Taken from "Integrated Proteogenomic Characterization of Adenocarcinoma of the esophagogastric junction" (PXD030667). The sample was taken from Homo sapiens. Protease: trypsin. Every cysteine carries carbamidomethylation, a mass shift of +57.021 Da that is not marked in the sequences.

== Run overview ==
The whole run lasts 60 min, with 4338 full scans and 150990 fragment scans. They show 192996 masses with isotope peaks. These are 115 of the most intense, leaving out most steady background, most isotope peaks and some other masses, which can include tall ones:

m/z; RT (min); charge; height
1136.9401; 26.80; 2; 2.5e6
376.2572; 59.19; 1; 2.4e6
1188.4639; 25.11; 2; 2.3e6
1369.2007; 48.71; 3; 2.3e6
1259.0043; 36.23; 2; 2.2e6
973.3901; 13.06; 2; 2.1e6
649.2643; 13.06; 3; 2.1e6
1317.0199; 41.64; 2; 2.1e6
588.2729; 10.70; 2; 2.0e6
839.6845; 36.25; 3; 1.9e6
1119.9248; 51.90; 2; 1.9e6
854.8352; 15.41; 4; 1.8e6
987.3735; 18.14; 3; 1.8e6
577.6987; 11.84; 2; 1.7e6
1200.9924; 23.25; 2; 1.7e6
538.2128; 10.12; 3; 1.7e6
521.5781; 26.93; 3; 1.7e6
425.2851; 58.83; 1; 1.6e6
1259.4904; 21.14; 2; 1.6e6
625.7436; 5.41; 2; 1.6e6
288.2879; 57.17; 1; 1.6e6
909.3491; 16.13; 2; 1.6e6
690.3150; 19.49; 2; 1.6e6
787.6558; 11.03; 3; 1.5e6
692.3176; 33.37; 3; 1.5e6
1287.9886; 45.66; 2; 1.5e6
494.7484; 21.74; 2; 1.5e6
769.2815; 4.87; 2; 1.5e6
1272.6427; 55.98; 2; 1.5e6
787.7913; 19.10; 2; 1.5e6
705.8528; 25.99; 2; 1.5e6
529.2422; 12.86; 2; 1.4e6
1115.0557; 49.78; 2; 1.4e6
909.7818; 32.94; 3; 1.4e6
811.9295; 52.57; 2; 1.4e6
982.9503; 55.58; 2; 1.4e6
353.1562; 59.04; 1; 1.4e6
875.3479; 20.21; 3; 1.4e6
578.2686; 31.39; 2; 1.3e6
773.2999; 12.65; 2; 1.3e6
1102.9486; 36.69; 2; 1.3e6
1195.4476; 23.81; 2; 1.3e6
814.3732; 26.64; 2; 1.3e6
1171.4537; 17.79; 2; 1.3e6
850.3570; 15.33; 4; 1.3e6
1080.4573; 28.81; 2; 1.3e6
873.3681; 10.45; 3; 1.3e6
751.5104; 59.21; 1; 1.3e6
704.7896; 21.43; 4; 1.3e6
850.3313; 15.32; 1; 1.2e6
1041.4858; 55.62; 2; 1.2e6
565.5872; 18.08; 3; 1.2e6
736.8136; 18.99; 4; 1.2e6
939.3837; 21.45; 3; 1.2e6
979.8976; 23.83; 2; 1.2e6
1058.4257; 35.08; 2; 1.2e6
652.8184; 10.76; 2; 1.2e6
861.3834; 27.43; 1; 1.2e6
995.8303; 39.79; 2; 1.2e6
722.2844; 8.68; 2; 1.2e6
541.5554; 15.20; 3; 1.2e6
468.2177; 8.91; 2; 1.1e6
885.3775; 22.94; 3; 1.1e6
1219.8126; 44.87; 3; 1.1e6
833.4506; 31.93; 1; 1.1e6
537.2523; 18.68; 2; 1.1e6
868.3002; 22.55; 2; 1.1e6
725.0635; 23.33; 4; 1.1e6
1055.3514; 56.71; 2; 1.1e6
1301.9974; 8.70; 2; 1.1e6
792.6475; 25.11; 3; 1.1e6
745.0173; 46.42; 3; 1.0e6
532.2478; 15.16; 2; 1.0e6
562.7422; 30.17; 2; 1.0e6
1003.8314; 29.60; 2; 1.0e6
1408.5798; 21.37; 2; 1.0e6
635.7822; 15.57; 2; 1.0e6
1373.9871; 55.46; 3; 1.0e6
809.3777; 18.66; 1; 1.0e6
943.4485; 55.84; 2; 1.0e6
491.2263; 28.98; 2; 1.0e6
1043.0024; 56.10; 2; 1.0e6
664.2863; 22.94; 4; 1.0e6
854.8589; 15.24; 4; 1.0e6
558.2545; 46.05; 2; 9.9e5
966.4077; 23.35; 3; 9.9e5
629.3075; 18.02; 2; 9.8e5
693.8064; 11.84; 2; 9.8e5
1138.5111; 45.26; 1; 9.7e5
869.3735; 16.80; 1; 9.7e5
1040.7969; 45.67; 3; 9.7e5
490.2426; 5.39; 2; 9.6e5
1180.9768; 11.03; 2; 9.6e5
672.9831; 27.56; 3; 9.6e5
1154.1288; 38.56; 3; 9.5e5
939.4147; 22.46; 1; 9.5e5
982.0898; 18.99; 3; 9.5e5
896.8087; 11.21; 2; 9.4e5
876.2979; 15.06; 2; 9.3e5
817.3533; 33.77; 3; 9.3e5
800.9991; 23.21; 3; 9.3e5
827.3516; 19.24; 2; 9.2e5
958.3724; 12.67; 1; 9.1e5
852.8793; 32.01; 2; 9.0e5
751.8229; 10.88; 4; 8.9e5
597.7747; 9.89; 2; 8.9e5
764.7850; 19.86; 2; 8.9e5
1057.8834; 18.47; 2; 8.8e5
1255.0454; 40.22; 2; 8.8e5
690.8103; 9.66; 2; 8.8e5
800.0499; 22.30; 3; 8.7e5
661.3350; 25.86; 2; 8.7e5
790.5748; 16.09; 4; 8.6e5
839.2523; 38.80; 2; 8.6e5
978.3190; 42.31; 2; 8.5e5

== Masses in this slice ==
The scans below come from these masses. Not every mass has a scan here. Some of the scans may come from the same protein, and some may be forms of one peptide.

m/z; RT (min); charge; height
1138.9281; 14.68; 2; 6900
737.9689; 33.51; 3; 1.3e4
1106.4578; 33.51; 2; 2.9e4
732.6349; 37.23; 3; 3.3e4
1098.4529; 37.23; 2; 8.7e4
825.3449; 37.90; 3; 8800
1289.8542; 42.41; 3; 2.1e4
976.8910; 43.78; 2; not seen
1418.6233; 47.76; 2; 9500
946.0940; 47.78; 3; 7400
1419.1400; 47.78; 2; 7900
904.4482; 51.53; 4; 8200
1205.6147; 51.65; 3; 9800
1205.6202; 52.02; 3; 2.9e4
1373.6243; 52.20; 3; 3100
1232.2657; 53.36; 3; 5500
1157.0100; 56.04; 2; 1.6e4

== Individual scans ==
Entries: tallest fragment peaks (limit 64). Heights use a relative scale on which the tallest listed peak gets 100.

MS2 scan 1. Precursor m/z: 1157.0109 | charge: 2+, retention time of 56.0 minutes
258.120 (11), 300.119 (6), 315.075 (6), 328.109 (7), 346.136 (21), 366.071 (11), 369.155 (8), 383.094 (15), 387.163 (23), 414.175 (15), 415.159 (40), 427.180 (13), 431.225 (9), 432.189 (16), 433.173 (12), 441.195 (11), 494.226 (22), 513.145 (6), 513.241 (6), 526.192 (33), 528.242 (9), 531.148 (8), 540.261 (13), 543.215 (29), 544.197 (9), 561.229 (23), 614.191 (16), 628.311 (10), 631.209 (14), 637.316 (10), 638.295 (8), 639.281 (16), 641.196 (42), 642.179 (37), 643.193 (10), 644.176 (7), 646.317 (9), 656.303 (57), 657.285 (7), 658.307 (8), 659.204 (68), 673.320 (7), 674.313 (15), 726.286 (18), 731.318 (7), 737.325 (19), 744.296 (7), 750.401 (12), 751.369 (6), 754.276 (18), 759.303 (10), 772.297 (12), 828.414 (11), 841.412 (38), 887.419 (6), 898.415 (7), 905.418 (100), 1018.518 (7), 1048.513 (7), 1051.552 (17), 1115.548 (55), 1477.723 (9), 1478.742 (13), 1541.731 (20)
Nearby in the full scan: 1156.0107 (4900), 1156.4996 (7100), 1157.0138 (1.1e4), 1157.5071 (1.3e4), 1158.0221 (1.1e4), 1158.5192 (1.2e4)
Fragment annotation: 366.071: b3-17 | 383.094: b3 | 427.180: int PDDV | 432.189: b4-98 | 441.195: int IPDD | 494.226: y4 | 513.145: b4-17 | 531.148: int S[Phospho]SFE | 561.229: b5-98 | 631.209: a5 | 637.316: int PDDVPL | 641.196: b5-18 | 642.179: b5-17 | 659.204: b5 | 674.313: b6-98 | 737.325: y6 | 744.296: a6 | 754.276: b6-18 | 772.297: b6 | 841.412: y8-64 | 887.419: y8-18 | 905.418: y8 | 1051.552: y10-64 | 1115.548: y10 | 1477.723: y14-64 | 1541.731: y14
Shortlist:
#1 QS[Phospho]SFEIPDDVPLPAGWEM[Oxidation]AK [50%]
#2 QSS[Phospho]FEIPDDVPLPAGWEM[Oxidation]AK [40%]
Too few site-determining ions to place the modification firmly.

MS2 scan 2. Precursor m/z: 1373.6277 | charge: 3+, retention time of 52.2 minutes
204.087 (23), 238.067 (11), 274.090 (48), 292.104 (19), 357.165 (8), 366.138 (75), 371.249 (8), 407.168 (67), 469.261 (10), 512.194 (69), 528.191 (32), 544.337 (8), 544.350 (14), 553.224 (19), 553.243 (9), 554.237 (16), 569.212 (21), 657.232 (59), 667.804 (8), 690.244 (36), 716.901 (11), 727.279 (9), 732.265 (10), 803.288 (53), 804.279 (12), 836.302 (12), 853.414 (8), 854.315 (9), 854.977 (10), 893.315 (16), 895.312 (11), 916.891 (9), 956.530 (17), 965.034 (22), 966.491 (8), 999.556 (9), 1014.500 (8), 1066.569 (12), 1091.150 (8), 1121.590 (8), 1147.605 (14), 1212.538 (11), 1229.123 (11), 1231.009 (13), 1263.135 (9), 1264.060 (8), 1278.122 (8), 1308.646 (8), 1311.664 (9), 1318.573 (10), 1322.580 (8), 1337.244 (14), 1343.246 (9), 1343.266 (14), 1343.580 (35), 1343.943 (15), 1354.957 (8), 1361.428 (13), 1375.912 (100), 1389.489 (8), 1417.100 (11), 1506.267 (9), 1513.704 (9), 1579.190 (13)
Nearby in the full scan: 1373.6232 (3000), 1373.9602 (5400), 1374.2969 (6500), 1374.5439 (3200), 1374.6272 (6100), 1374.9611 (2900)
Fragment annotation: nothing assigned
Shortlist: no peptide assigned

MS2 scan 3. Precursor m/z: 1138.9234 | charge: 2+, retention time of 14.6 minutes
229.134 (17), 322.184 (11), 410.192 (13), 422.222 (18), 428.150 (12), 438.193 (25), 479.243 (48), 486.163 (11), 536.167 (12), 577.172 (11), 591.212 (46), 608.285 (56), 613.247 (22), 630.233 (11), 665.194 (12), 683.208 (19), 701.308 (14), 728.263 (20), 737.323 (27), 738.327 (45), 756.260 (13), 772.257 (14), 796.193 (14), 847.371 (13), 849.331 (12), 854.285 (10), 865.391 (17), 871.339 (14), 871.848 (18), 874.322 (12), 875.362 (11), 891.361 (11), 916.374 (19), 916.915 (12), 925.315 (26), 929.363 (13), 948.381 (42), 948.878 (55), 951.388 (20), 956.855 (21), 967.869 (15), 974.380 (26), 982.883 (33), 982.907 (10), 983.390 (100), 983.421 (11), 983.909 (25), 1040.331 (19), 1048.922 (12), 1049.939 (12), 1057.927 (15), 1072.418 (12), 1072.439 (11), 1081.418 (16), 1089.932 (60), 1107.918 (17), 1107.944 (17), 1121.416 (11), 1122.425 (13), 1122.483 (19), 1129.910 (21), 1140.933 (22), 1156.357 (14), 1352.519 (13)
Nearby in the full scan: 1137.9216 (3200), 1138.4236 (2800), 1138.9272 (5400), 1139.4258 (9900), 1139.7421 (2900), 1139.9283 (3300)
Fragment annotation: 422.222: y4 | 438.193: b5-98 | 479.243: y5 | 536.167: b5 | 608.285: y6 | 665.194: b6-18 | 683.208: b6 | 737.323: y7 | 847.371: y8-18 | 854.285: b8 | 865.391: y8 | 871.339: y16^2+ | 871.848: y16^2+ isotope | 916.374: y18-64^2+ | 925.315: b9 | 948.381: y18^2+ | 948.878: y18^2+ isotope | 982.883: y19-98^2+ | 1040.331: b10 | 1089.932: precursor-98^2+ | 1122.483: y10 | 1129.910: precursor-18^2+ | 1352.519: y12
Shortlist:
#1 VDS[Phospho]PGM[Oxidation]GNADDEQQEEGTSSK [99%]

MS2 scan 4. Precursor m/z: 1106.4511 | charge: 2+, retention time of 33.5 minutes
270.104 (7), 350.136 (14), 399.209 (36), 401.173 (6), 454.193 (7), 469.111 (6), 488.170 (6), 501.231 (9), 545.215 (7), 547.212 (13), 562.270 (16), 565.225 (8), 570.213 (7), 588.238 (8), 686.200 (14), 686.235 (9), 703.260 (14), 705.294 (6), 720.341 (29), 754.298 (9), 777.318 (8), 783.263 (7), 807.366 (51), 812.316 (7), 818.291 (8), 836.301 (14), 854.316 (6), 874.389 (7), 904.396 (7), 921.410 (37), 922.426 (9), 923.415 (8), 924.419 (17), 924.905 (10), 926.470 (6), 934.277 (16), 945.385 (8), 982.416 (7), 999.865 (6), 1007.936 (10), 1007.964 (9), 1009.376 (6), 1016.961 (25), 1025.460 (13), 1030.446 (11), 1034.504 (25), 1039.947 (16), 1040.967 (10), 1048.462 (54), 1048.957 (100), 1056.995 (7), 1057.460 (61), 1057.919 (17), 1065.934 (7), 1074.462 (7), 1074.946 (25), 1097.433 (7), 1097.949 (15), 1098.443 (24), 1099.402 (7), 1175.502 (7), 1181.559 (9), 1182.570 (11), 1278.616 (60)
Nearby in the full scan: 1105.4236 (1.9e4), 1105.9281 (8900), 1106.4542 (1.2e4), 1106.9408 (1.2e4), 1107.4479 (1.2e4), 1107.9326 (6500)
Fragment annotation: 350.136: b3 | 399.209: y3 | 501.231: b5-64 | 547.212: b5-18 | 562.270: y4 | 565.225: b5 | 720.341: y6 | 807.366: y7 | 836.301: b8-98 | 904.396: y8-17 | 921.410: y8 | 934.277: b8 | 982.416: y17^2+ | 1034.504: y9 | 1057.460: precursor-98^2+ | 1097.433: precursor-18^2+ | 1097.949: precursor-17^2+ | 1098.443: precursor-17^2+ isotope | 1181.559: y10 | 1182.570: y10 isotope | 1278.616: y11
Shortlist:
#1 TM[Oxidation]TTNSS[Phospho]DPFLNSGTYHSR [65%]
#2 TM[Oxidation]TTNS[Phospho]SDPFLNSGTYHSR [30%]
Too few site-determining ions to place the modification firmly.

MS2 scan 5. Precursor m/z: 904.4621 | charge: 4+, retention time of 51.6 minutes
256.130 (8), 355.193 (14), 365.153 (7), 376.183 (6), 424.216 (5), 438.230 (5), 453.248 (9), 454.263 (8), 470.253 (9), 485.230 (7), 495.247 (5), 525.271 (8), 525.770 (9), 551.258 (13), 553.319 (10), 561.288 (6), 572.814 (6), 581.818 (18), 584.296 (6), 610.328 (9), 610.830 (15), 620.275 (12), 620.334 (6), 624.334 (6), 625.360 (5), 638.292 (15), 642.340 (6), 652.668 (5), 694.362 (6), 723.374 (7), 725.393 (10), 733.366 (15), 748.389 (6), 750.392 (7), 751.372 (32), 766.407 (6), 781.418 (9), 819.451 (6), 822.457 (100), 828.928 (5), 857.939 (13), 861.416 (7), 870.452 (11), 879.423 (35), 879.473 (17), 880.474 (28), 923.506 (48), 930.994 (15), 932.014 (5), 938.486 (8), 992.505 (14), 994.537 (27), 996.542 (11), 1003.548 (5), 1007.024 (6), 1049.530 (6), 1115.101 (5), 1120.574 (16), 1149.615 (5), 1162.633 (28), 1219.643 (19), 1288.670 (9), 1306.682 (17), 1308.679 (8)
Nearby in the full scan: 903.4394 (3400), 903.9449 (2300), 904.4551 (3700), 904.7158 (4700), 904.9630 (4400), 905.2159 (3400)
Fragment annotation: 256.130: int SPA | 365.153: b4-18 | 376.183: b8^2+ | 438.230: int PAATP | 453.248: y8-18^2+ | 454.263: int PTGVV | 525.271: b11^2+ | 525.770: b11^2+ isotope | 551.258: b6 | 553.319: y4 | 572.814: y11-18^2+ | 581.818: y11^2+ | 610.328: b13^2+ | 620.275: b7-18 | 638.292: b7 | 694.362: y14-18^2+ | 723.374: a8 | 725.393: y6 | 733.366: b8-18 | 751.372: b8 | 781.418: y16^2+ | 822.457: y7 | 828.928: b18-98^2+ | 861.416: b9-18 | 879.423: b9 | 879.473: b19-98^2+ | 880.474: y18^2+ | 923.506: y8 | 930.994: y19^2+ | 992.505: b10 | 994.537: y9 | 1007.024: b22-98^2+ | 1049.530: b11 | 1115.101: y23^2+ | 1120.574: b12 | 1149.615: b25-98^2+ | 1162.633: y11 | 1219.643: b13 | 1288.670: b14-98 | 1306.682: y13
Shortlist:
#1 AHSSPASLQLGAVS[Phospho]PGTLTPTGVVSGPAATPTAQHLR [98%]

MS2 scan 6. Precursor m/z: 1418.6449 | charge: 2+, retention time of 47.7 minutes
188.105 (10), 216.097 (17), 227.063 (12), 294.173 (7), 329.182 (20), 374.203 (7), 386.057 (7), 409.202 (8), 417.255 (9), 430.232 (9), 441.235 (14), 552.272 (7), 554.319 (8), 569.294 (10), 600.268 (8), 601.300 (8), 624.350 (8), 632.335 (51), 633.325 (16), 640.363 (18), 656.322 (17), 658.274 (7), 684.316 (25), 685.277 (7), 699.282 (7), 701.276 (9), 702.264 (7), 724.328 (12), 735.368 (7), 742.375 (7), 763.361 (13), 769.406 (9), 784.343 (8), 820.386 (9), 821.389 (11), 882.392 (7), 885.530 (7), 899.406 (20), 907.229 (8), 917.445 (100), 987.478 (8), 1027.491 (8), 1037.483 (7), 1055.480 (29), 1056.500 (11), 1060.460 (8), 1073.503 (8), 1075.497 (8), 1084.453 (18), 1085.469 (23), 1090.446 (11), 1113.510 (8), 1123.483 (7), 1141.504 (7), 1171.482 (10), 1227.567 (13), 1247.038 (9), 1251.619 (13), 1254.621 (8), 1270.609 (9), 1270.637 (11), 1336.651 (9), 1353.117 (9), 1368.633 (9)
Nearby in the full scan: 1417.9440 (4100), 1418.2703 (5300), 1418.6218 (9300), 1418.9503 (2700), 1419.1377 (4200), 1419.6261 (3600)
Fragment annotation: 188.105: a2 | 216.097: b2 | 329.182: b3 | 409.202: b4-17 | 441.235: int PTLE | 569.294: int PTLEQ | 632.335: y5 | 640.363: b6 | 684.316: int PTLEQD | 769.406: b7 | 820.386: y7 | 917.445: y8 | 1073.503: y10-98 | 1084.453: y9 | 1090.446: y20-17^2+ | 1171.482: y10 | 1227.567: b12
Shortlist:
#1 SQLPTLEQDGGTQNPVSS[Phospho]PGMSQELR [85%]
#2 SQLPTLEQDGGTQNPVS[Phospho]SPGMSQELR [5%]
Too few site-determining ions to place the modification firmly.

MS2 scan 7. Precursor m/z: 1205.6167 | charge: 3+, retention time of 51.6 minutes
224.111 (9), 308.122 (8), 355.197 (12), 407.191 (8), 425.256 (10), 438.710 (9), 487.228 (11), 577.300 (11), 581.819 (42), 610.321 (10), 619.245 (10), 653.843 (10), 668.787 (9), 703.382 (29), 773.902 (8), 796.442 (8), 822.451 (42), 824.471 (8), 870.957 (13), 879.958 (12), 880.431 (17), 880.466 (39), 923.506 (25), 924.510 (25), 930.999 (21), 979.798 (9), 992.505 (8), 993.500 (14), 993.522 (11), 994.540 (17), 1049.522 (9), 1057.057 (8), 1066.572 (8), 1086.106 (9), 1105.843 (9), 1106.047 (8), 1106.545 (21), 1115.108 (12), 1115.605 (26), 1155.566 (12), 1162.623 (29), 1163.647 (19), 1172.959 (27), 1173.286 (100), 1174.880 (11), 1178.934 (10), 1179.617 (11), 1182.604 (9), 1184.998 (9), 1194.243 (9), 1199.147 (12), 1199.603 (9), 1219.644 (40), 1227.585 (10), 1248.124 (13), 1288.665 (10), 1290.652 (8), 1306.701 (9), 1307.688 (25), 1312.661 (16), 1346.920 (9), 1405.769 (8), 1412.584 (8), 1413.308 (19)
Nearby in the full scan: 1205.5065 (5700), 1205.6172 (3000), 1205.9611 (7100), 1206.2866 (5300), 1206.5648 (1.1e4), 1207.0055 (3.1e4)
Same neutral mass as scan 5, at another charge and at about the same time. Shared peaks include scan 5's y8, y9, y11, y11^2+, y13, y18^2+, y19^2+ and y23^2+.
Fragment annotation: 355.197: int PTGV | 425.256: y3 | 581.819: y11^2+ | 610.321: b13^2+ | 653.843: y13^2+ | 703.382: y14^2+ | 822.451: y7 | 880.466: y18^2+ | 923.506: y8 | 924.510: y8 isotope | 930.999: y19^2+ | 992.505: b10 | 994.540: y9 | 1049.522: b11 | 1066.572: y22^2+ | 1115.108: y23^2+ | 1115.605: y23^2+ isotope | 1162.623: y11 | 1172.959: precursor-98^3+ | 1173.286: precursor-98^3+ isotope | 1199.147: y25-98^2+ | 1199.603: precursor-18^3+ | 1219.644: b13 | 1248.124: y25^2+ | 1288.665: b14-98 | 1306.701: y13 | 1405.769: y14
Shortlist:
#1 AHSSPASLQLGAVS[Phospho]PGTLTPTGVVSGPAATPTAQHLR [85%]

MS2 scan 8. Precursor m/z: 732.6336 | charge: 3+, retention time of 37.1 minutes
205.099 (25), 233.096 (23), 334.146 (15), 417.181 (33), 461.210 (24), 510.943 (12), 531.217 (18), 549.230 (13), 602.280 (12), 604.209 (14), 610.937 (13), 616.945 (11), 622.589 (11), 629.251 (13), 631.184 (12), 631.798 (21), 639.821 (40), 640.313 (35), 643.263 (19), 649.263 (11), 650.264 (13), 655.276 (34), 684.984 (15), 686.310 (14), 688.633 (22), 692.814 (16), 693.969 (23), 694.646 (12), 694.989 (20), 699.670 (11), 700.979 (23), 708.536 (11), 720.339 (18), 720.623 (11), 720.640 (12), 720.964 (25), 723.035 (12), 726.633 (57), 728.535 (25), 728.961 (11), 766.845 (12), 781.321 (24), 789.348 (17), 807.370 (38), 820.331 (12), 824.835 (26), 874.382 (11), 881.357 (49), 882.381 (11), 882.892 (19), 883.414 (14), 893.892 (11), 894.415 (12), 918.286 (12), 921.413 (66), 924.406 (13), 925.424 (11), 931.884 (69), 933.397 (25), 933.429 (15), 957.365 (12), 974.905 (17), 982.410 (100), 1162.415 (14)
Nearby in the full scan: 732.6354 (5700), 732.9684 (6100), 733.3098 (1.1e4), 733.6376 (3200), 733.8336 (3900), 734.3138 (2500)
Fragment annotation: 205.099: a2 | 233.096: b2 | 334.146: b3 | 417.181: b4-18 | 461.210: y8^2+ | 531.217: b5-18 | 549.230: b5 | 639.821: y11^2+ | 655.276: y17^3+ | 720.339: y6 | 726.633: precursor-18^3+ | 807.370: y7 | 881.357: y15^2+ | 882.892: y16-98^2+ | 918.286: b8 | 921.413: y8 | 931.884: y16^2+ | 933.429: y17-98^2+ | 982.410: y17^2+ | 1162.415: b10
Shortlist:
#1 TMTTNSS[Phospho]DPFLNSGTYHSR [70%]
#2 TMTTNS[Phospho]SDPFLNSGTYHSR [30%]
Too few site-determining ions to place the modification firmly.

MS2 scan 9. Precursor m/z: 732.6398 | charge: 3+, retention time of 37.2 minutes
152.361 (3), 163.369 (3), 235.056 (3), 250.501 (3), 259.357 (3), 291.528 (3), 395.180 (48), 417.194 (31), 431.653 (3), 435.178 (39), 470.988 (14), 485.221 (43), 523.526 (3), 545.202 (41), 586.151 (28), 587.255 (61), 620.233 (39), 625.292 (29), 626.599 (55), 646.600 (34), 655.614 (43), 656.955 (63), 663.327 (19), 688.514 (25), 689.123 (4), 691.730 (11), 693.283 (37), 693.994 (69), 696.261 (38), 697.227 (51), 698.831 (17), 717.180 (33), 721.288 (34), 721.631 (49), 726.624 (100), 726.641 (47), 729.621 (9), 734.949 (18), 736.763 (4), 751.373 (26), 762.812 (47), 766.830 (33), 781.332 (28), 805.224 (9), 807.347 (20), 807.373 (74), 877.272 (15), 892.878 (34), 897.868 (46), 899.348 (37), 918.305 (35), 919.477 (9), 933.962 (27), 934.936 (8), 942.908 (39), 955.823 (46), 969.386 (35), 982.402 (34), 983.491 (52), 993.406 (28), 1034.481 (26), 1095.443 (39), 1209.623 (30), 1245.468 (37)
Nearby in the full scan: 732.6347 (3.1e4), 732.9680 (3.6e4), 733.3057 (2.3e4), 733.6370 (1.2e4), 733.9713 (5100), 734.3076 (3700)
Fragment annotation: 395.180: y7-18^2+ | 663.327: y5 | 726.641: precursor-18^3+ | 807.373: y7 | 918.305: b8 | 1034.481: y9
Shortlist:
#1 T[Phospho]MTTNSSDPFLNSGTYHSR [15%]
#2 TMTT[Phospho]NSSDPFLNSGTYHSR [10%]
#3 TMTTNS[Phospho]SDPFLNSGTYHSR [10%]
#4 TMT[Phospho]TNSSDPFLNSGTYHSR [10%]
Too few site-determining ions to place the modification firmly.

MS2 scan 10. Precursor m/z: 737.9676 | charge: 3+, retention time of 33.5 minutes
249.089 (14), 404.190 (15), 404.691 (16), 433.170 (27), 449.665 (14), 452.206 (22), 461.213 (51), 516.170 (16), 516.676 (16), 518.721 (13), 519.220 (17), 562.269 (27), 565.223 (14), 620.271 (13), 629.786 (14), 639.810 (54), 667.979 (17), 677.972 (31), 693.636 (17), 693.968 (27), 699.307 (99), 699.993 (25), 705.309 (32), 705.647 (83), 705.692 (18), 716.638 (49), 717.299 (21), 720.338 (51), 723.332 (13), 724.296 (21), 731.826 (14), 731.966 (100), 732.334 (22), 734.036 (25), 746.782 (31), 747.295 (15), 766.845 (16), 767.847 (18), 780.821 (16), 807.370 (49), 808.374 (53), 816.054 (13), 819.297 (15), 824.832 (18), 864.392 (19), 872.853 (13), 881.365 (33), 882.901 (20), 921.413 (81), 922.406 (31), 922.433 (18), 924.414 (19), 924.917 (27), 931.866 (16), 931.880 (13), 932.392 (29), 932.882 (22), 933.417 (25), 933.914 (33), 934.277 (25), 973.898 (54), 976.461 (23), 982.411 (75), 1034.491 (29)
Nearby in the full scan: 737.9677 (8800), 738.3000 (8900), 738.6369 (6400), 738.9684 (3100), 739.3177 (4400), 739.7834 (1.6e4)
Fragment annotation: 249.089: b2 | 404.190: y7^2+ | 404.691: y7^2+ isotope | 433.170: b4-18 | 452.206: y8-18^2+ | 461.213: y8^2+ | 562.269: y4 | 565.223: b5 | 639.810: y11^2+ | 705.309: precursor-98^3+ | 716.638: precursor-64^3+ | 720.338: y6 | 731.826: y13-98^2+ | 731.966: precursor-18^3+ | 780.821: y13^2+ | 807.370: y7 | 872.853: y15-17^2+ | 881.365: y15^2+ | 882.901: y16-98^2+ | 921.413: y8 | 931.880: y16^2+ | 933.417: y17-98^2+ | 933.914: y17-98^2+ isotope | 934.277: b8 | 973.898: y17-17^2+ | 982.411: y17^2+ | 1034.491: y9
Shortlist:
#1 TM[Oxidation]TTNSS[Phospho]DPFLNSGTYHSR [95%]

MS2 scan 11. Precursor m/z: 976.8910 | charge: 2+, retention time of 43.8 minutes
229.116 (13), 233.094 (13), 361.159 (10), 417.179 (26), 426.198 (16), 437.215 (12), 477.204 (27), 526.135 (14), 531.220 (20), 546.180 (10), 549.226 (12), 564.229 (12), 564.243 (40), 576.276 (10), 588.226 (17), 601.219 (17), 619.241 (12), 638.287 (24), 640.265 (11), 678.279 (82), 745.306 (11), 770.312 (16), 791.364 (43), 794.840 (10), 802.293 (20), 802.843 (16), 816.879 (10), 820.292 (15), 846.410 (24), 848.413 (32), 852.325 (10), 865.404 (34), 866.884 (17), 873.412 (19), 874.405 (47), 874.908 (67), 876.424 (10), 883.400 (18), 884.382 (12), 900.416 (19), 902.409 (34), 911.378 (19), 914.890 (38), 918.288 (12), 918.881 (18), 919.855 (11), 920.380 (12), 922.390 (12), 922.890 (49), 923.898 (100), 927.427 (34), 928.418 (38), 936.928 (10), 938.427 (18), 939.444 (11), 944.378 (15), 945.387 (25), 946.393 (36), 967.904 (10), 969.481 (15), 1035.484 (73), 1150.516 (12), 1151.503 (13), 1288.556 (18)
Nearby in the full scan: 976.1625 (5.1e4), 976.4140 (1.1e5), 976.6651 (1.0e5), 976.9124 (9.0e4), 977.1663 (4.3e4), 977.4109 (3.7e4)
Fragment annotation: 233.094: b2 | 417.179: b4-18 | 477.204: y4 | 531.220: b5-18 | 549.226: b5 | 564.243: y5 | 619.241: b6-17 | 678.279: y6 | 791.364: y7 | 852.325: y15-17^2+ | 918.288: b8 | 938.427: y8 | 1035.484: y9 | 1150.516: y10
Shortlist:
#1 TMTTNSS[Phospho]DPFLNSGTYH [60%]
#2 TMTTNS[Phospho]SDPFLNSGTYH [35%]
Too few site-determining ions to place the modification firmly.

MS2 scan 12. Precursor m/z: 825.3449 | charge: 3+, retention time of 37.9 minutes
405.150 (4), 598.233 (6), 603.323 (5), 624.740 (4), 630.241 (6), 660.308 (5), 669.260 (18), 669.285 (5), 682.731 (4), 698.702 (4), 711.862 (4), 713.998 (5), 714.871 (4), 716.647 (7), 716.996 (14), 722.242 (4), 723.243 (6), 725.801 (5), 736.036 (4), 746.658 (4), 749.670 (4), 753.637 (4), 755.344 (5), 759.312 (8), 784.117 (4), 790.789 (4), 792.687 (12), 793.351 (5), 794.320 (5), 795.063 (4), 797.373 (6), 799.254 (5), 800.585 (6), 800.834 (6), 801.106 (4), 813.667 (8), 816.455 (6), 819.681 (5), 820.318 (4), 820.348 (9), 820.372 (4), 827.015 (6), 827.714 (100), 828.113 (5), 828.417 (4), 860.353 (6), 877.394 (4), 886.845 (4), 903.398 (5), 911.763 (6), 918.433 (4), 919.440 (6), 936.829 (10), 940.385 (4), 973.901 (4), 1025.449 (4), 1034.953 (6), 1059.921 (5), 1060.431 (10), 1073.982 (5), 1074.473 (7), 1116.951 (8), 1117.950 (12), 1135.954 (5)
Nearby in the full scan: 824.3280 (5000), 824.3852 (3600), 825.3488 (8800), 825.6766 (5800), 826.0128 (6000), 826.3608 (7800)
Fragment annotation: 669.260: y11^2+ | 725.801: y12^2+ | 792.687: precursor-98^3+ | 819.681: precursor-17^3+ | 973.901: y16^2+ | 1059.921: y18^2+ | 1060.431: y18^2+ isotope | 1116.951: y19^2+ | 1135.954: b19^2+
Shortlist:
#1 LQNGDLDHMIPQHCS[Phospho]SELDGK [55%]
#2 LQNGDLDHMIPQHCSS[Phospho]ELDGK [35%]
Too few site-determining ions to place the modification firmly.

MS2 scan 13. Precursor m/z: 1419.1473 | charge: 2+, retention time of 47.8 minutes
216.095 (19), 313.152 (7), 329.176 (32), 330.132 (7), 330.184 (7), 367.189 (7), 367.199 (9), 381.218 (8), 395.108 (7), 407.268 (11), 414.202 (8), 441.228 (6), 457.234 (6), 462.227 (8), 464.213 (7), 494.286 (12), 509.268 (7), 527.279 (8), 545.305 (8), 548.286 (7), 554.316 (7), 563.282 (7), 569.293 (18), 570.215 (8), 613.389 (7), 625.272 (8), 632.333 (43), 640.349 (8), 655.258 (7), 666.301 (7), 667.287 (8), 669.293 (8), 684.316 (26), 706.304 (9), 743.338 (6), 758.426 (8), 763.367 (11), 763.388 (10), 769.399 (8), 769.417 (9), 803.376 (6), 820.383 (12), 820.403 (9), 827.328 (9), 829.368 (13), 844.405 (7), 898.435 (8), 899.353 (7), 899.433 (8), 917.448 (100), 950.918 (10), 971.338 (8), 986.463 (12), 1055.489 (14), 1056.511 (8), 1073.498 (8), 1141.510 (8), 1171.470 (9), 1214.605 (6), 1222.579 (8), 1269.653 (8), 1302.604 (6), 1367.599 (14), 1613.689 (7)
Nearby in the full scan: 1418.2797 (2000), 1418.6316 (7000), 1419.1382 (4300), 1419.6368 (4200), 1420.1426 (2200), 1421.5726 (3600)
Fragment annotation: 216.095: b2 | 329.176: b3 | 509.268: b5-18 | 527.279: b5 | 545.305: y4 | 569.293: int PTLEQ | 632.333: y5 | 684.316: int PTLEQD | 763.367: y6 | 769.417: b7 | 803.376: y7-17 | 820.403: y7 | 899.433: y8-18 | 917.448: y8 | 986.463: y9-98 | 1073.498: y10-98 | 1171.470: y10 | 1302.604: y24-17^2+ | 1367.599: y12
Shortlist:
#1 SQLPTLEQDGGTQNPVSS[Phospho]PGMSQELR picked at isotope +1 [90%]

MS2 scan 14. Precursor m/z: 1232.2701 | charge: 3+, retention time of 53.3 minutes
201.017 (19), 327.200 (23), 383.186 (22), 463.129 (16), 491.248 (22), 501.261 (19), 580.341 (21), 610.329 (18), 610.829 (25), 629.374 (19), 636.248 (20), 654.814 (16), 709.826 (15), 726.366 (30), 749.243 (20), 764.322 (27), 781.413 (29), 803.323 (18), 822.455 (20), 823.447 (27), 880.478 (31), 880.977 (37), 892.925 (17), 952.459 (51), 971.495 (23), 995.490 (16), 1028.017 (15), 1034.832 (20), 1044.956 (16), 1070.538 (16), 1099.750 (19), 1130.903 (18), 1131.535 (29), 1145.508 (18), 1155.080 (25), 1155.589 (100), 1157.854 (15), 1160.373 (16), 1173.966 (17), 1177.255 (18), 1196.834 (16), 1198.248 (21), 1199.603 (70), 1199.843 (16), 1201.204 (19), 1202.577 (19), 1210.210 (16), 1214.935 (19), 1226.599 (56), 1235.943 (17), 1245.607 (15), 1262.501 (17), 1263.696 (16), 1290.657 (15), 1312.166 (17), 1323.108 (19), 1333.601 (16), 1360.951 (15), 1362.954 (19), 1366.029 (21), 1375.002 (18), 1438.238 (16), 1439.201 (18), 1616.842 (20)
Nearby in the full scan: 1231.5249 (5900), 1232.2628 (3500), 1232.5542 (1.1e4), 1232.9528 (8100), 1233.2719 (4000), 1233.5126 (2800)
Fragment annotation: 463.129: b4 | 610.329: y12^2+ | 610.829: y12^2+ isotope | 781.413: y16^2+ | 822.455: y7 | 823.447: y17-17^2+ | 880.478: y18^2+ | 880.977: y18^2+ isotope | 1145.508: b23^2+ | 1155.080: y23^2+ | 1199.603: precursor-98^3+ | 1226.599: precursor-17^3+ | 1312.166: y27^2+ | 1616.842: y33^2+
Shortlist:
#1 AHSS[Phospho]PASLQLGAVSPGTLT[Phospho]PTGVVSGPAATPTAQHLR [25%]
#2 AHSS[Phospho]PASLQLGAVS[Phospho]PGTLTPTGVVSGPAATPTAQHLR [10%]
#3 AHSS[Phospho]PASLQLGAVSPGT[Phospho]LTPTGVVSGPAATPTAQHLR [5%]
Too few site-determining ions to place the modification firmly.

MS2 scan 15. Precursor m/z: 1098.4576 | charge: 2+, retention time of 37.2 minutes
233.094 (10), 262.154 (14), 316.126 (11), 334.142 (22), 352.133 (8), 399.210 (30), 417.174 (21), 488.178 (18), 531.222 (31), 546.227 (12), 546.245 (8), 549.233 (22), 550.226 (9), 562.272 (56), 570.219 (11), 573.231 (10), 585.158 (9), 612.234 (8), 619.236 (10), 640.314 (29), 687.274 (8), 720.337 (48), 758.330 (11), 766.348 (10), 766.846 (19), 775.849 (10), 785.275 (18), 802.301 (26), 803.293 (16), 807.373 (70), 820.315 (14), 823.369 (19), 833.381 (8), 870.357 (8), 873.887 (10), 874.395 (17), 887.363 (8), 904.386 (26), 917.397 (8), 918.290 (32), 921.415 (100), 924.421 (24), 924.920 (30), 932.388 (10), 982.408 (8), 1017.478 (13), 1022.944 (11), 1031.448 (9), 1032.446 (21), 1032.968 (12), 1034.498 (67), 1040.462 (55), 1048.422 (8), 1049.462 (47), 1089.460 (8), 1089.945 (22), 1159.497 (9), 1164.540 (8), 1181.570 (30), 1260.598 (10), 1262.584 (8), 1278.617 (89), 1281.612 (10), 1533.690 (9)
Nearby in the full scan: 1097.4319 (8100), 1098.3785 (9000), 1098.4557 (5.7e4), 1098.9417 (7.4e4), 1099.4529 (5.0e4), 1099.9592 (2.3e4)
Compared with scan 10, the neutral mass is about 15.98 Da lighter. The peaks in common include that scan's y4, y6, y7, y8, y9 and y17^2+. Moved by the same mass: that scan's b5 to 549.233, b8 to 918.290.
Fragment annotation: 233.094: b2 | 334.142: b3 | 399.210: y3 | 417.174: b4-18 | 531.222: b5-18 | 549.233: b5 | 562.272: y4 | 619.236: b6-17 | 720.337: y6 | 807.373: y7 | 820.315: b8-98 | 904.386: y8-17 | 918.290: b8 | 921.415: y8 | 982.408: y17^2+ | 1017.478: y9-17 | 1034.498: y9 | 1049.462: precursor-98^2+ | 1089.460: precursor-18^2+ | 1089.945: precursor-17^2+ | 1164.540: y10-17 | 1181.570: y10 | 1260.598: y11-18 | 1278.617: y11
Shortlist:
#1 TMTTNSS[Phospho]DPFLNSGTYHSR [90%]
#2 TMTTNS[Phospho]SDPFLNSGTYHSR [5%]
Too few site-determining ions to place the modification firmly.

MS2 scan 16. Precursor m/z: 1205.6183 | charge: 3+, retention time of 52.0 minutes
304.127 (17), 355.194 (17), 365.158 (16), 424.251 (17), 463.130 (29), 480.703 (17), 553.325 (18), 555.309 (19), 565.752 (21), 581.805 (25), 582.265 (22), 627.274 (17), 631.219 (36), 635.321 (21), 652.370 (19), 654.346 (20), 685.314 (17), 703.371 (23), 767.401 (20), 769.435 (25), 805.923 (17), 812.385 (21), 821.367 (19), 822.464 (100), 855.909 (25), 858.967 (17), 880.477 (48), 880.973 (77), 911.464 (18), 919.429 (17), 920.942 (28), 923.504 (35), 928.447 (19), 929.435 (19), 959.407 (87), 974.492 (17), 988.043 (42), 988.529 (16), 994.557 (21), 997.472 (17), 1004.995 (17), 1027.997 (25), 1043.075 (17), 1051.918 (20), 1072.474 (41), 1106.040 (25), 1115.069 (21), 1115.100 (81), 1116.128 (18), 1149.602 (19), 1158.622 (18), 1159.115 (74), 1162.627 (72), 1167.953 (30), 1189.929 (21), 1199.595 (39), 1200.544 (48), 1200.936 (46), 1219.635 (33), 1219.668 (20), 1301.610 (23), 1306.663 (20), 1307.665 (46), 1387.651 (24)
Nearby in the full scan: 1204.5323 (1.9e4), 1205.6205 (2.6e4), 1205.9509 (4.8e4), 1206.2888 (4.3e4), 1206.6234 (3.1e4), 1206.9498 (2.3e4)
Same precursor as scan 7 and at about the same time. A modification may sit on another residue here, which would move the fragments between the two sites. Shared peaks include that scan's y7, y8, y9, y11, y14^2+, y18^2+ and y23^2+.
Fragment annotation: 365.158: b4-98 | 463.130: b4 | 553.325: y4 | 631.219: b6 | 685.314: b14-17^2+ | 703.371: y14^2+ | 812.385: b17-18^2+ | 822.464: y7 | 880.477: y18^2+ | 880.973: y18^2+ isotope | 919.429: b19-18^2+ | 923.504: y8 | 928.447: b19^2+ | 959.407: b9 | 974.492: b10-98 | 994.557: y9 | 1072.474: b10 | 1115.100: y23^2+ | 1149.602: b25-98^2+ | 1158.622: y24^2+ | 1162.627: y11 | 1199.595: precursor-18^3+ | 1200.544: b12 | 1219.668: y12 | 1306.663: y13
Shortlist:
#1 AHSS[Phospho]PASLQLGAVSPGTLTPTGVVSGPAATPTAQHLR [70%]
#2 AHS[Phospho]SPASLQLGAVSPGTLTPTGVVSGPAATPTAQHLR [15%]
#3 AHSSPAS[Phospho]LQLGAVSPGTLTPTGVVSGPAATPTAQHLR [5%]
Too few site-determining ions to place the modification firmly.

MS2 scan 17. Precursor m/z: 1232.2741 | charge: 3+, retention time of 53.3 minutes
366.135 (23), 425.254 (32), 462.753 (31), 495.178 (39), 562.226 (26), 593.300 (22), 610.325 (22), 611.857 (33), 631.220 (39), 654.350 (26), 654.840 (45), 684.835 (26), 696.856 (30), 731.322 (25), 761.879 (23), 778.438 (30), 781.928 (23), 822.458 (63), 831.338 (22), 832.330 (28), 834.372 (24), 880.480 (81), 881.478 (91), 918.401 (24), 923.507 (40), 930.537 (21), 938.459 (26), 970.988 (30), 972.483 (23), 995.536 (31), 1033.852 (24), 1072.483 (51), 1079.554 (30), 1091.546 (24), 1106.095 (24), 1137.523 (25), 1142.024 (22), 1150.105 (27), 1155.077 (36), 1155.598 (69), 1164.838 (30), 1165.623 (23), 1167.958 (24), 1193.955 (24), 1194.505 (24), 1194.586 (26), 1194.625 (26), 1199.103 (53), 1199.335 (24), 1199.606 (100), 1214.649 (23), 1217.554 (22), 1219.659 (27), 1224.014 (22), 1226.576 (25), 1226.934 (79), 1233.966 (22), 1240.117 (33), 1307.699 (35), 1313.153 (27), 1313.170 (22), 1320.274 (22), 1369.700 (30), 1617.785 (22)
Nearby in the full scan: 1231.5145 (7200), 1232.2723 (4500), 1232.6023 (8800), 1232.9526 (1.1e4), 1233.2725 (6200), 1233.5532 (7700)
Relative to scan 7, this peptide measures about 79.97 Da heavier. Recurring here: that scan's y3, y7, y8 and y18^2+. Shifted by that mass, divided by the ion's charge: scan 7's b10 to 1072.483, y19^2+ to 970.988, y23^2+ to 1155.077.
Fragment annotation: 425.254: y3 | 610.325: y12^2+ | 631.220: b6 | 822.458: y7 | 831.338: b8 | 880.480: y18^2+ | 923.507: y8 | 970.988: y19^2+ | 1072.483: b10 | 1106.095: y23-98^2+ | 1155.077: y23^2+ | 1199.606: precursor-98^3+ | 1219.659: y12 | 1226.576: precursor-17^3+
Shortlist:
#1 AHSS[Phospho]PASLQLGAVSPGTLT[Phospho]PTGVVSGPAATPTAQHLR [50%]
#2 AHS[Phospho]SPASLQLGAVSPGTLT[Phospho]PTGVVSGPAATPTAQHLR [10%]
#3 AHSS[Phospho]PASLQLGAVSPGTLTPTGVVS[Phospho]GPAATPTAQHLR [10%]
#4 AHSS[Phospho]PASLQLGAVSPGT[Phospho]LTPTGVVSGPAATPTAQHLR [5%]
Too few site-determining ions to place the modification firmly.

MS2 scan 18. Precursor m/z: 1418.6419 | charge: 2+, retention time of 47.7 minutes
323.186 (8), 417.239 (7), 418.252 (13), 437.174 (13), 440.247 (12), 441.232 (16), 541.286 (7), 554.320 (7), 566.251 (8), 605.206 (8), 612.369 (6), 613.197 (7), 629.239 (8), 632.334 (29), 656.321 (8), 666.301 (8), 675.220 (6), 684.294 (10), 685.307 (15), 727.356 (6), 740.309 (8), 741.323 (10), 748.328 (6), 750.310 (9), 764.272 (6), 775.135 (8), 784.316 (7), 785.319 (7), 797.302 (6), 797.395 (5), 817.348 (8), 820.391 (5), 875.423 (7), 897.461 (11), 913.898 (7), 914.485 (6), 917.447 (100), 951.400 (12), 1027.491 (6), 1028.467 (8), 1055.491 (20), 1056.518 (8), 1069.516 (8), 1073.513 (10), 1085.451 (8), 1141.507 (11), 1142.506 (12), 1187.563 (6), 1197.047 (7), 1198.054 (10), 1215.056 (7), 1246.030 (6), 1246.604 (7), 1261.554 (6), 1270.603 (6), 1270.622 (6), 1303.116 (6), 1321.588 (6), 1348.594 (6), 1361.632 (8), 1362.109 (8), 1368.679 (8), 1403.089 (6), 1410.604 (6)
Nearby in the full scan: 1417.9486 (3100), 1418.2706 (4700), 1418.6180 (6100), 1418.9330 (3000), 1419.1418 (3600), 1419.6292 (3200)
Same precursor as scan 6 and at about the same time. Recurring here: that scan's y5, y7 and y8.
Fragment annotation: 417.239: y3 | 440.247: int QLPT | 441.232: int PTLE | 632.334: y5 | 741.323: y13^2+ | 820.391: y7 | 897.461: b8 | 917.447: y8 | 1069.516: b10 | 1073.513: y10-98 | 1246.030: y23-17^2+
Shortlist:
#1 SQLPTLEQDGGTQNPVSS[Phospho]PGMSQELR [75%]
#2 SQLPTLEQDGGTQNPVS[Phospho]SPGMSQELR [10%]
Too few site-determining ions to place the modification firmly.

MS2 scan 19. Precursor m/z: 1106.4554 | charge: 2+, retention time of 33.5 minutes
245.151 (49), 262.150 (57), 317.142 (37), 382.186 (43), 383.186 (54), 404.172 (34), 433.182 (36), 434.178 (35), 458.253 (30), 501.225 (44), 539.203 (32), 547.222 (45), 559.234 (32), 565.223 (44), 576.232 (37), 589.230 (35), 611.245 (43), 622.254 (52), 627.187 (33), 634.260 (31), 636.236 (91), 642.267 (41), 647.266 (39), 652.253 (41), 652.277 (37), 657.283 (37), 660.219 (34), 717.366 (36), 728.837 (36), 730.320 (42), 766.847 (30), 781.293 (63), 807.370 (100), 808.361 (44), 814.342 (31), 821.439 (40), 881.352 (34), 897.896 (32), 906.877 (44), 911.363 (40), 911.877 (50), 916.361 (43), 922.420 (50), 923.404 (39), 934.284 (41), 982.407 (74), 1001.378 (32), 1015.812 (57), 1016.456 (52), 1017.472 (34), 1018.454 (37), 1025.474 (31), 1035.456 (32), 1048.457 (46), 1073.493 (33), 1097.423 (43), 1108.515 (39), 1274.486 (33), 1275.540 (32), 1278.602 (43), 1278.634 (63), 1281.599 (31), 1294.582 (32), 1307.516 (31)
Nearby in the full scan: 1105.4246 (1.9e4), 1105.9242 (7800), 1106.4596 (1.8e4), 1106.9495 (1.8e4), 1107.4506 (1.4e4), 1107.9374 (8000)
Fragment annotation: 262.150: y2 | 317.142: int TTN | 382.186: y3-17 | 404.172: int TTNS | 433.182: b4-18 | 501.225: b5-64 | 547.222: b5-18 | 565.223: b5 | 634.260: b6-18 | 652.253: b6 | 807.370: y7 | 881.352: y15^2+ | 934.284: b8 | 982.407: y17^2+ | 1017.472: y9-17 | 1097.423: precursor-18^2+ | 1274.486: b11-17 | 1278.634: y11
Shortlist:
#1 TM[Oxidation]TTNSS[Phospho]DPFLNSGTYHSR [45%]
#2 T[Phospho]M[Oxidation]TTNSSDPFLNSGTYHSR [25%]
#3 TM[Oxidation]TTNS[Phospho]SDPFLNSGTYHSR [15%]
Too few site-determining ions to place the modification firmly.

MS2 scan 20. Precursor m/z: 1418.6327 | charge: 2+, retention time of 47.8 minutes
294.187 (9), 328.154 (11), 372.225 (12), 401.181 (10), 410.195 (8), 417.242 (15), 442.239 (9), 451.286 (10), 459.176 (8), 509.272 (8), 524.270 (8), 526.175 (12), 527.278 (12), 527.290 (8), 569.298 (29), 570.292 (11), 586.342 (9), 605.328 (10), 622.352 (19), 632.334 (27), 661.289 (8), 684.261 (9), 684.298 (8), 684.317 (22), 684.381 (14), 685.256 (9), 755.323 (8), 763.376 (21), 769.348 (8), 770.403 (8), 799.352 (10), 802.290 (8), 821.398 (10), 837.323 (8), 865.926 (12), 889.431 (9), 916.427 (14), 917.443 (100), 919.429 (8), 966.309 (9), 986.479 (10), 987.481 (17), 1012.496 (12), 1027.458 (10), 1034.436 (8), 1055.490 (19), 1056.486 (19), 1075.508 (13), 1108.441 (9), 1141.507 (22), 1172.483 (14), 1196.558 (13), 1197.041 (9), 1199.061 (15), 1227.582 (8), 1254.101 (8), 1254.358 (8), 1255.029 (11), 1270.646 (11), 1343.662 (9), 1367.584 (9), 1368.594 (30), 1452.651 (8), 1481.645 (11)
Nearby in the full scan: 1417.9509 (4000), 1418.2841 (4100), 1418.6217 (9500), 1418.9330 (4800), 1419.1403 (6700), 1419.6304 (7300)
The same precursor as scan 6 and at about the same time. The peaks in common include that scan's b12, y5 and y8.
Fragment annotation: 417.242: y3 | 509.272: b5-18 | 527.278: b5 | 527.290: y4-18 | 622.352: b6-18 | 632.334: y5 | 684.317: int PTLEQD | 763.376: y6 | 917.443: y8 | 986.479: y9-98 | 1012.496: b9 | 1034.436: y19^2+ | 1197.041: y22-18^2+ | 1227.582: b12 | 1367.584: y12 | 1452.651: b14-17 | 1481.645: y13
Shortlist:
#1 SQLPTLEQDGGTQNPVSS[Phospho]PGMSQELR [85%]

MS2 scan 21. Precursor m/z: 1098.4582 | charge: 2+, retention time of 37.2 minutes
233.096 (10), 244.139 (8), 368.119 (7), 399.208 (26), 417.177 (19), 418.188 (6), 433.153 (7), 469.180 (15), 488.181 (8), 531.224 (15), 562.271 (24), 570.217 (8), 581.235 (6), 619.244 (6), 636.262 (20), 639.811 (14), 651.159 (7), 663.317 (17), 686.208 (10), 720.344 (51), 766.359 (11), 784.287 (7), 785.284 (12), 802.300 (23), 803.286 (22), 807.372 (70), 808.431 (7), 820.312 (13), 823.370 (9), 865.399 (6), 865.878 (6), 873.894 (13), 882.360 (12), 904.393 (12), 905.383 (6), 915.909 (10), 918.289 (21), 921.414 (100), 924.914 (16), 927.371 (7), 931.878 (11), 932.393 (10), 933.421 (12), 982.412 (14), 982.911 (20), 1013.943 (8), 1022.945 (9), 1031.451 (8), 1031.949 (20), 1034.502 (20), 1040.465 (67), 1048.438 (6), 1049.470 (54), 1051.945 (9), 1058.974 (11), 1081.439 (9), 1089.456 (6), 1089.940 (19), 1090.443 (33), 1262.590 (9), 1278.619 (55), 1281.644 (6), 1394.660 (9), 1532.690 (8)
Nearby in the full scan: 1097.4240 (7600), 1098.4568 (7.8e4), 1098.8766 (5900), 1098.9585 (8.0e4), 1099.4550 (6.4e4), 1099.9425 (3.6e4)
The same precursor as scan 15 and at about the same time. Recurring here: scan 15's y3, y4, y6, y7, y8, y9, y11 and y17^2+.
Fragment annotation: 233.096: b2 | 244.139: y2-18 | 399.208: y3 | 417.177: b4-18 | 531.224: b5-18 | 562.271: y4 | 619.244: b6-17 | 636.262: b6 | 639.811: y11^2+ | 663.317: y5 | 720.344: y6 | 807.372: y7 | 820.312: b8-98 | 904.393: y8-17 | 918.289: b8 | 921.414: y8 | 931.878: y16^2+ | 933.421: y17-98^2+ | 982.412: y17^2+ | 982.911: y17^2+ isotope | 1034.502: y9 | 1049.470: precursor-98^2+ | 1089.456: precursor-18^2+ | 1089.940: precursor-17^2+ | 1090.443: precursor-17^2+ isotope | 1278.619: y11
Shortlist:
#1 TMTTNSS[Phospho]DPFLNSGTYHSR [90%]

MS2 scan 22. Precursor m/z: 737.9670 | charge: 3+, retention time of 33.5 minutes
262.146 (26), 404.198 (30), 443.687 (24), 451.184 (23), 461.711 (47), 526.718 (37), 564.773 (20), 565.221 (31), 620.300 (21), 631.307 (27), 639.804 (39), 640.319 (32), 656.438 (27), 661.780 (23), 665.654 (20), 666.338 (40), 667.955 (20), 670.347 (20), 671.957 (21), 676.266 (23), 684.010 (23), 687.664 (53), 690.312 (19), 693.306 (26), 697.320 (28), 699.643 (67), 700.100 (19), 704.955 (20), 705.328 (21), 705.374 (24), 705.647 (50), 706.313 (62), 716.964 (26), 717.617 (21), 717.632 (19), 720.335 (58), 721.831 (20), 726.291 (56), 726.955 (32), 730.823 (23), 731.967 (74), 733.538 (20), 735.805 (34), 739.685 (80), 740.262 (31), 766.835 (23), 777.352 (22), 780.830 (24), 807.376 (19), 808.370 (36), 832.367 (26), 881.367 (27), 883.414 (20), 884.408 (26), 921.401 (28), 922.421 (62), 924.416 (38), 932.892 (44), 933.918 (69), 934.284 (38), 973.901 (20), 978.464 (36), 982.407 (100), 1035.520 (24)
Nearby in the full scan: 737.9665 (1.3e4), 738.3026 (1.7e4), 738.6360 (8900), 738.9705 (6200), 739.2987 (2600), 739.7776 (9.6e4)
The same precursor as scan 10 and at about the same time. Recurring here: that scan's y6, y7, y7^2+, y8, y11^2+, y13^2+, y15^2+ and y17^2+.
Fragment annotation: 404.198: y7^2+ | 451.184: b4 | 565.221: b5 | 631.307: y11-17^2+ | 639.804: y11^2+ | 697.320: y12^2+ | 720.335: y6 | 731.967: precursor-18^3+ | 780.830: y13^2+ | 807.376: y7 | 832.367: y15-98^2+ | 881.367: y15^2+ | 921.401: y8 | 934.284: b8 | 973.901: y17-17^2+ | 982.407: y17^2+
Shortlist:
#1 TM[Oxidation]TTNSS[Phospho]DPFLNSGTYHSR [70%]
#2 TM[Oxidation]TTNS[Phospho]SDPFLNSGTYHSR [25%]
Too few site-determining ions to place the modification firmly.

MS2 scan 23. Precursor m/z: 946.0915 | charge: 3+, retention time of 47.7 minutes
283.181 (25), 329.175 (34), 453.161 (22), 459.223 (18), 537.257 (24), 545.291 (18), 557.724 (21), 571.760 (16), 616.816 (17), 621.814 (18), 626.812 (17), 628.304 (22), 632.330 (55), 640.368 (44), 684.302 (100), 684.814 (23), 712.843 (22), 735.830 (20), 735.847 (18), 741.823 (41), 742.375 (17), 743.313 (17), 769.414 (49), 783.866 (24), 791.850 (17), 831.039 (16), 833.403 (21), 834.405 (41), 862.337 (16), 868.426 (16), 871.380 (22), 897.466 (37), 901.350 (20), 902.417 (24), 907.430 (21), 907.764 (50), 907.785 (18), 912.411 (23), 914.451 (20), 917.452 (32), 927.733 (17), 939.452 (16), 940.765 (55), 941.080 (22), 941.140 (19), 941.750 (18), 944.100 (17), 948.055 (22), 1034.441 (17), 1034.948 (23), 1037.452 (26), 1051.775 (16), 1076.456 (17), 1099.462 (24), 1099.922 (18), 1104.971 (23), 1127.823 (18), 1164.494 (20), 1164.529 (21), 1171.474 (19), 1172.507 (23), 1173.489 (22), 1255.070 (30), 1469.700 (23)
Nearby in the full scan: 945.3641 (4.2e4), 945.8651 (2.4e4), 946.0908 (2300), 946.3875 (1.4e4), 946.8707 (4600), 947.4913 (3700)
The same neutral mass as scan 20, at another charge and at about the same time. The peaks in common include scan 20's y5, y8 and y19^2+.
Fragment annotation: 329.175: b3 | 459.223: y8^2+ | 537.257: y10-98^2+ | 632.330: y5 | 640.368: b6 | 684.302: y12^2+ | 769.414: b7 | 897.466: b8 | 917.452: y8 | 1034.441: y19^2+ | 1034.948: y19^2+ isotope | 1171.474: y10 | 1469.700: b14
Shortlist:
#1 SQLPTLEQDGGTQNPVSS[Phospho]PGMSQELR [70%]
#2 SQLPTLEQDGGTQNPVS[Phospho]SPGMSQELR [20%]
Too few site-determining ions to place the modification firmly.

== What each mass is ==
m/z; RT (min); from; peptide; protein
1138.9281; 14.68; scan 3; VDS[Phospho]PGM[Oxidation]GNADDEQQEEGTSSK; GTF3C4
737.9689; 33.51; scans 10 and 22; TM[Oxidation]TTNSS[Phospho]DPFLNSGTYHSR; YAP1
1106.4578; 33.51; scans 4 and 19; TM[Oxidation]TTNSS[Phospho]DPFLNSGTYHSR (site uncertain); YAP1
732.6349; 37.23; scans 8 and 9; TMTTNSS[Phospho]DPFLNSGTYHSR (site uncertain); YAP1
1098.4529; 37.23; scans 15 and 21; TMTTNSS[Phospho]DPFLNSGTYHSR; YAP1
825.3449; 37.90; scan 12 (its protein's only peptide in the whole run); LQNGDLDHMIPQHCS[Phospho]SELDGK (site uncertain); SLC39A14 (rests on one peptide)
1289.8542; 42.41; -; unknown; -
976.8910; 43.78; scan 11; TMTTNSS[Phospho]DPFLNSGTYH (site uncertain); YAP1
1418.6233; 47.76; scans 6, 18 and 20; SQLPTLEQDGGTQNPVSS[Phospho]PGMSQELR; YAP1
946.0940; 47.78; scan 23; SQLPTLEQDGGTQNPVSS[Phospho]PGMSQELR (site uncertain); YAP1
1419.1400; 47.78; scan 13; SQLPTLEQDGGTQNPVSS[Phospho]PGMSQELR picked at isotope +1; YAP1
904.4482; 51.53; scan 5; AHSSPASLQLGAVS[Phospho]PGTLTPTGVVSGPAATPTAQHLR; YAP1
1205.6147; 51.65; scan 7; AHSSPASLQLGAVS[Phospho]PGTLTPTGVVSGPAATPTAQHLR; YAP1
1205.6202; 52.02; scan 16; AHSS[Phospho]PASLQLGAVSPGTLTPTGVVSGPAATPTAQHLR (site uncertain); YAP1
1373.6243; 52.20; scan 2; unknown; -
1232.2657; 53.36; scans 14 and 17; AHSS[Phospho]PASLQLGAVSPGTLT[Phospho]PTGVVSGPAATPTAQHLR (uncertain); YAP1, if the peptide is right
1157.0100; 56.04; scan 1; QS[Phospho]SFEIPDDVPLPAGWEM[Oxidation]AK (site uncertain); YAP1

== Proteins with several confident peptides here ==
- Scans 1, 4, 5, 6, 7, 8, 10, 11, 13, 15, 16, 18, 19, 20, 21, 22 and 23: 5 peptides of Transcriptional coactivator YAP1 (YAP1, P46937). These scans cover residues 125-181 and 350-394 of its 504 residues. Scans 9, 14 and 17 may belong here too.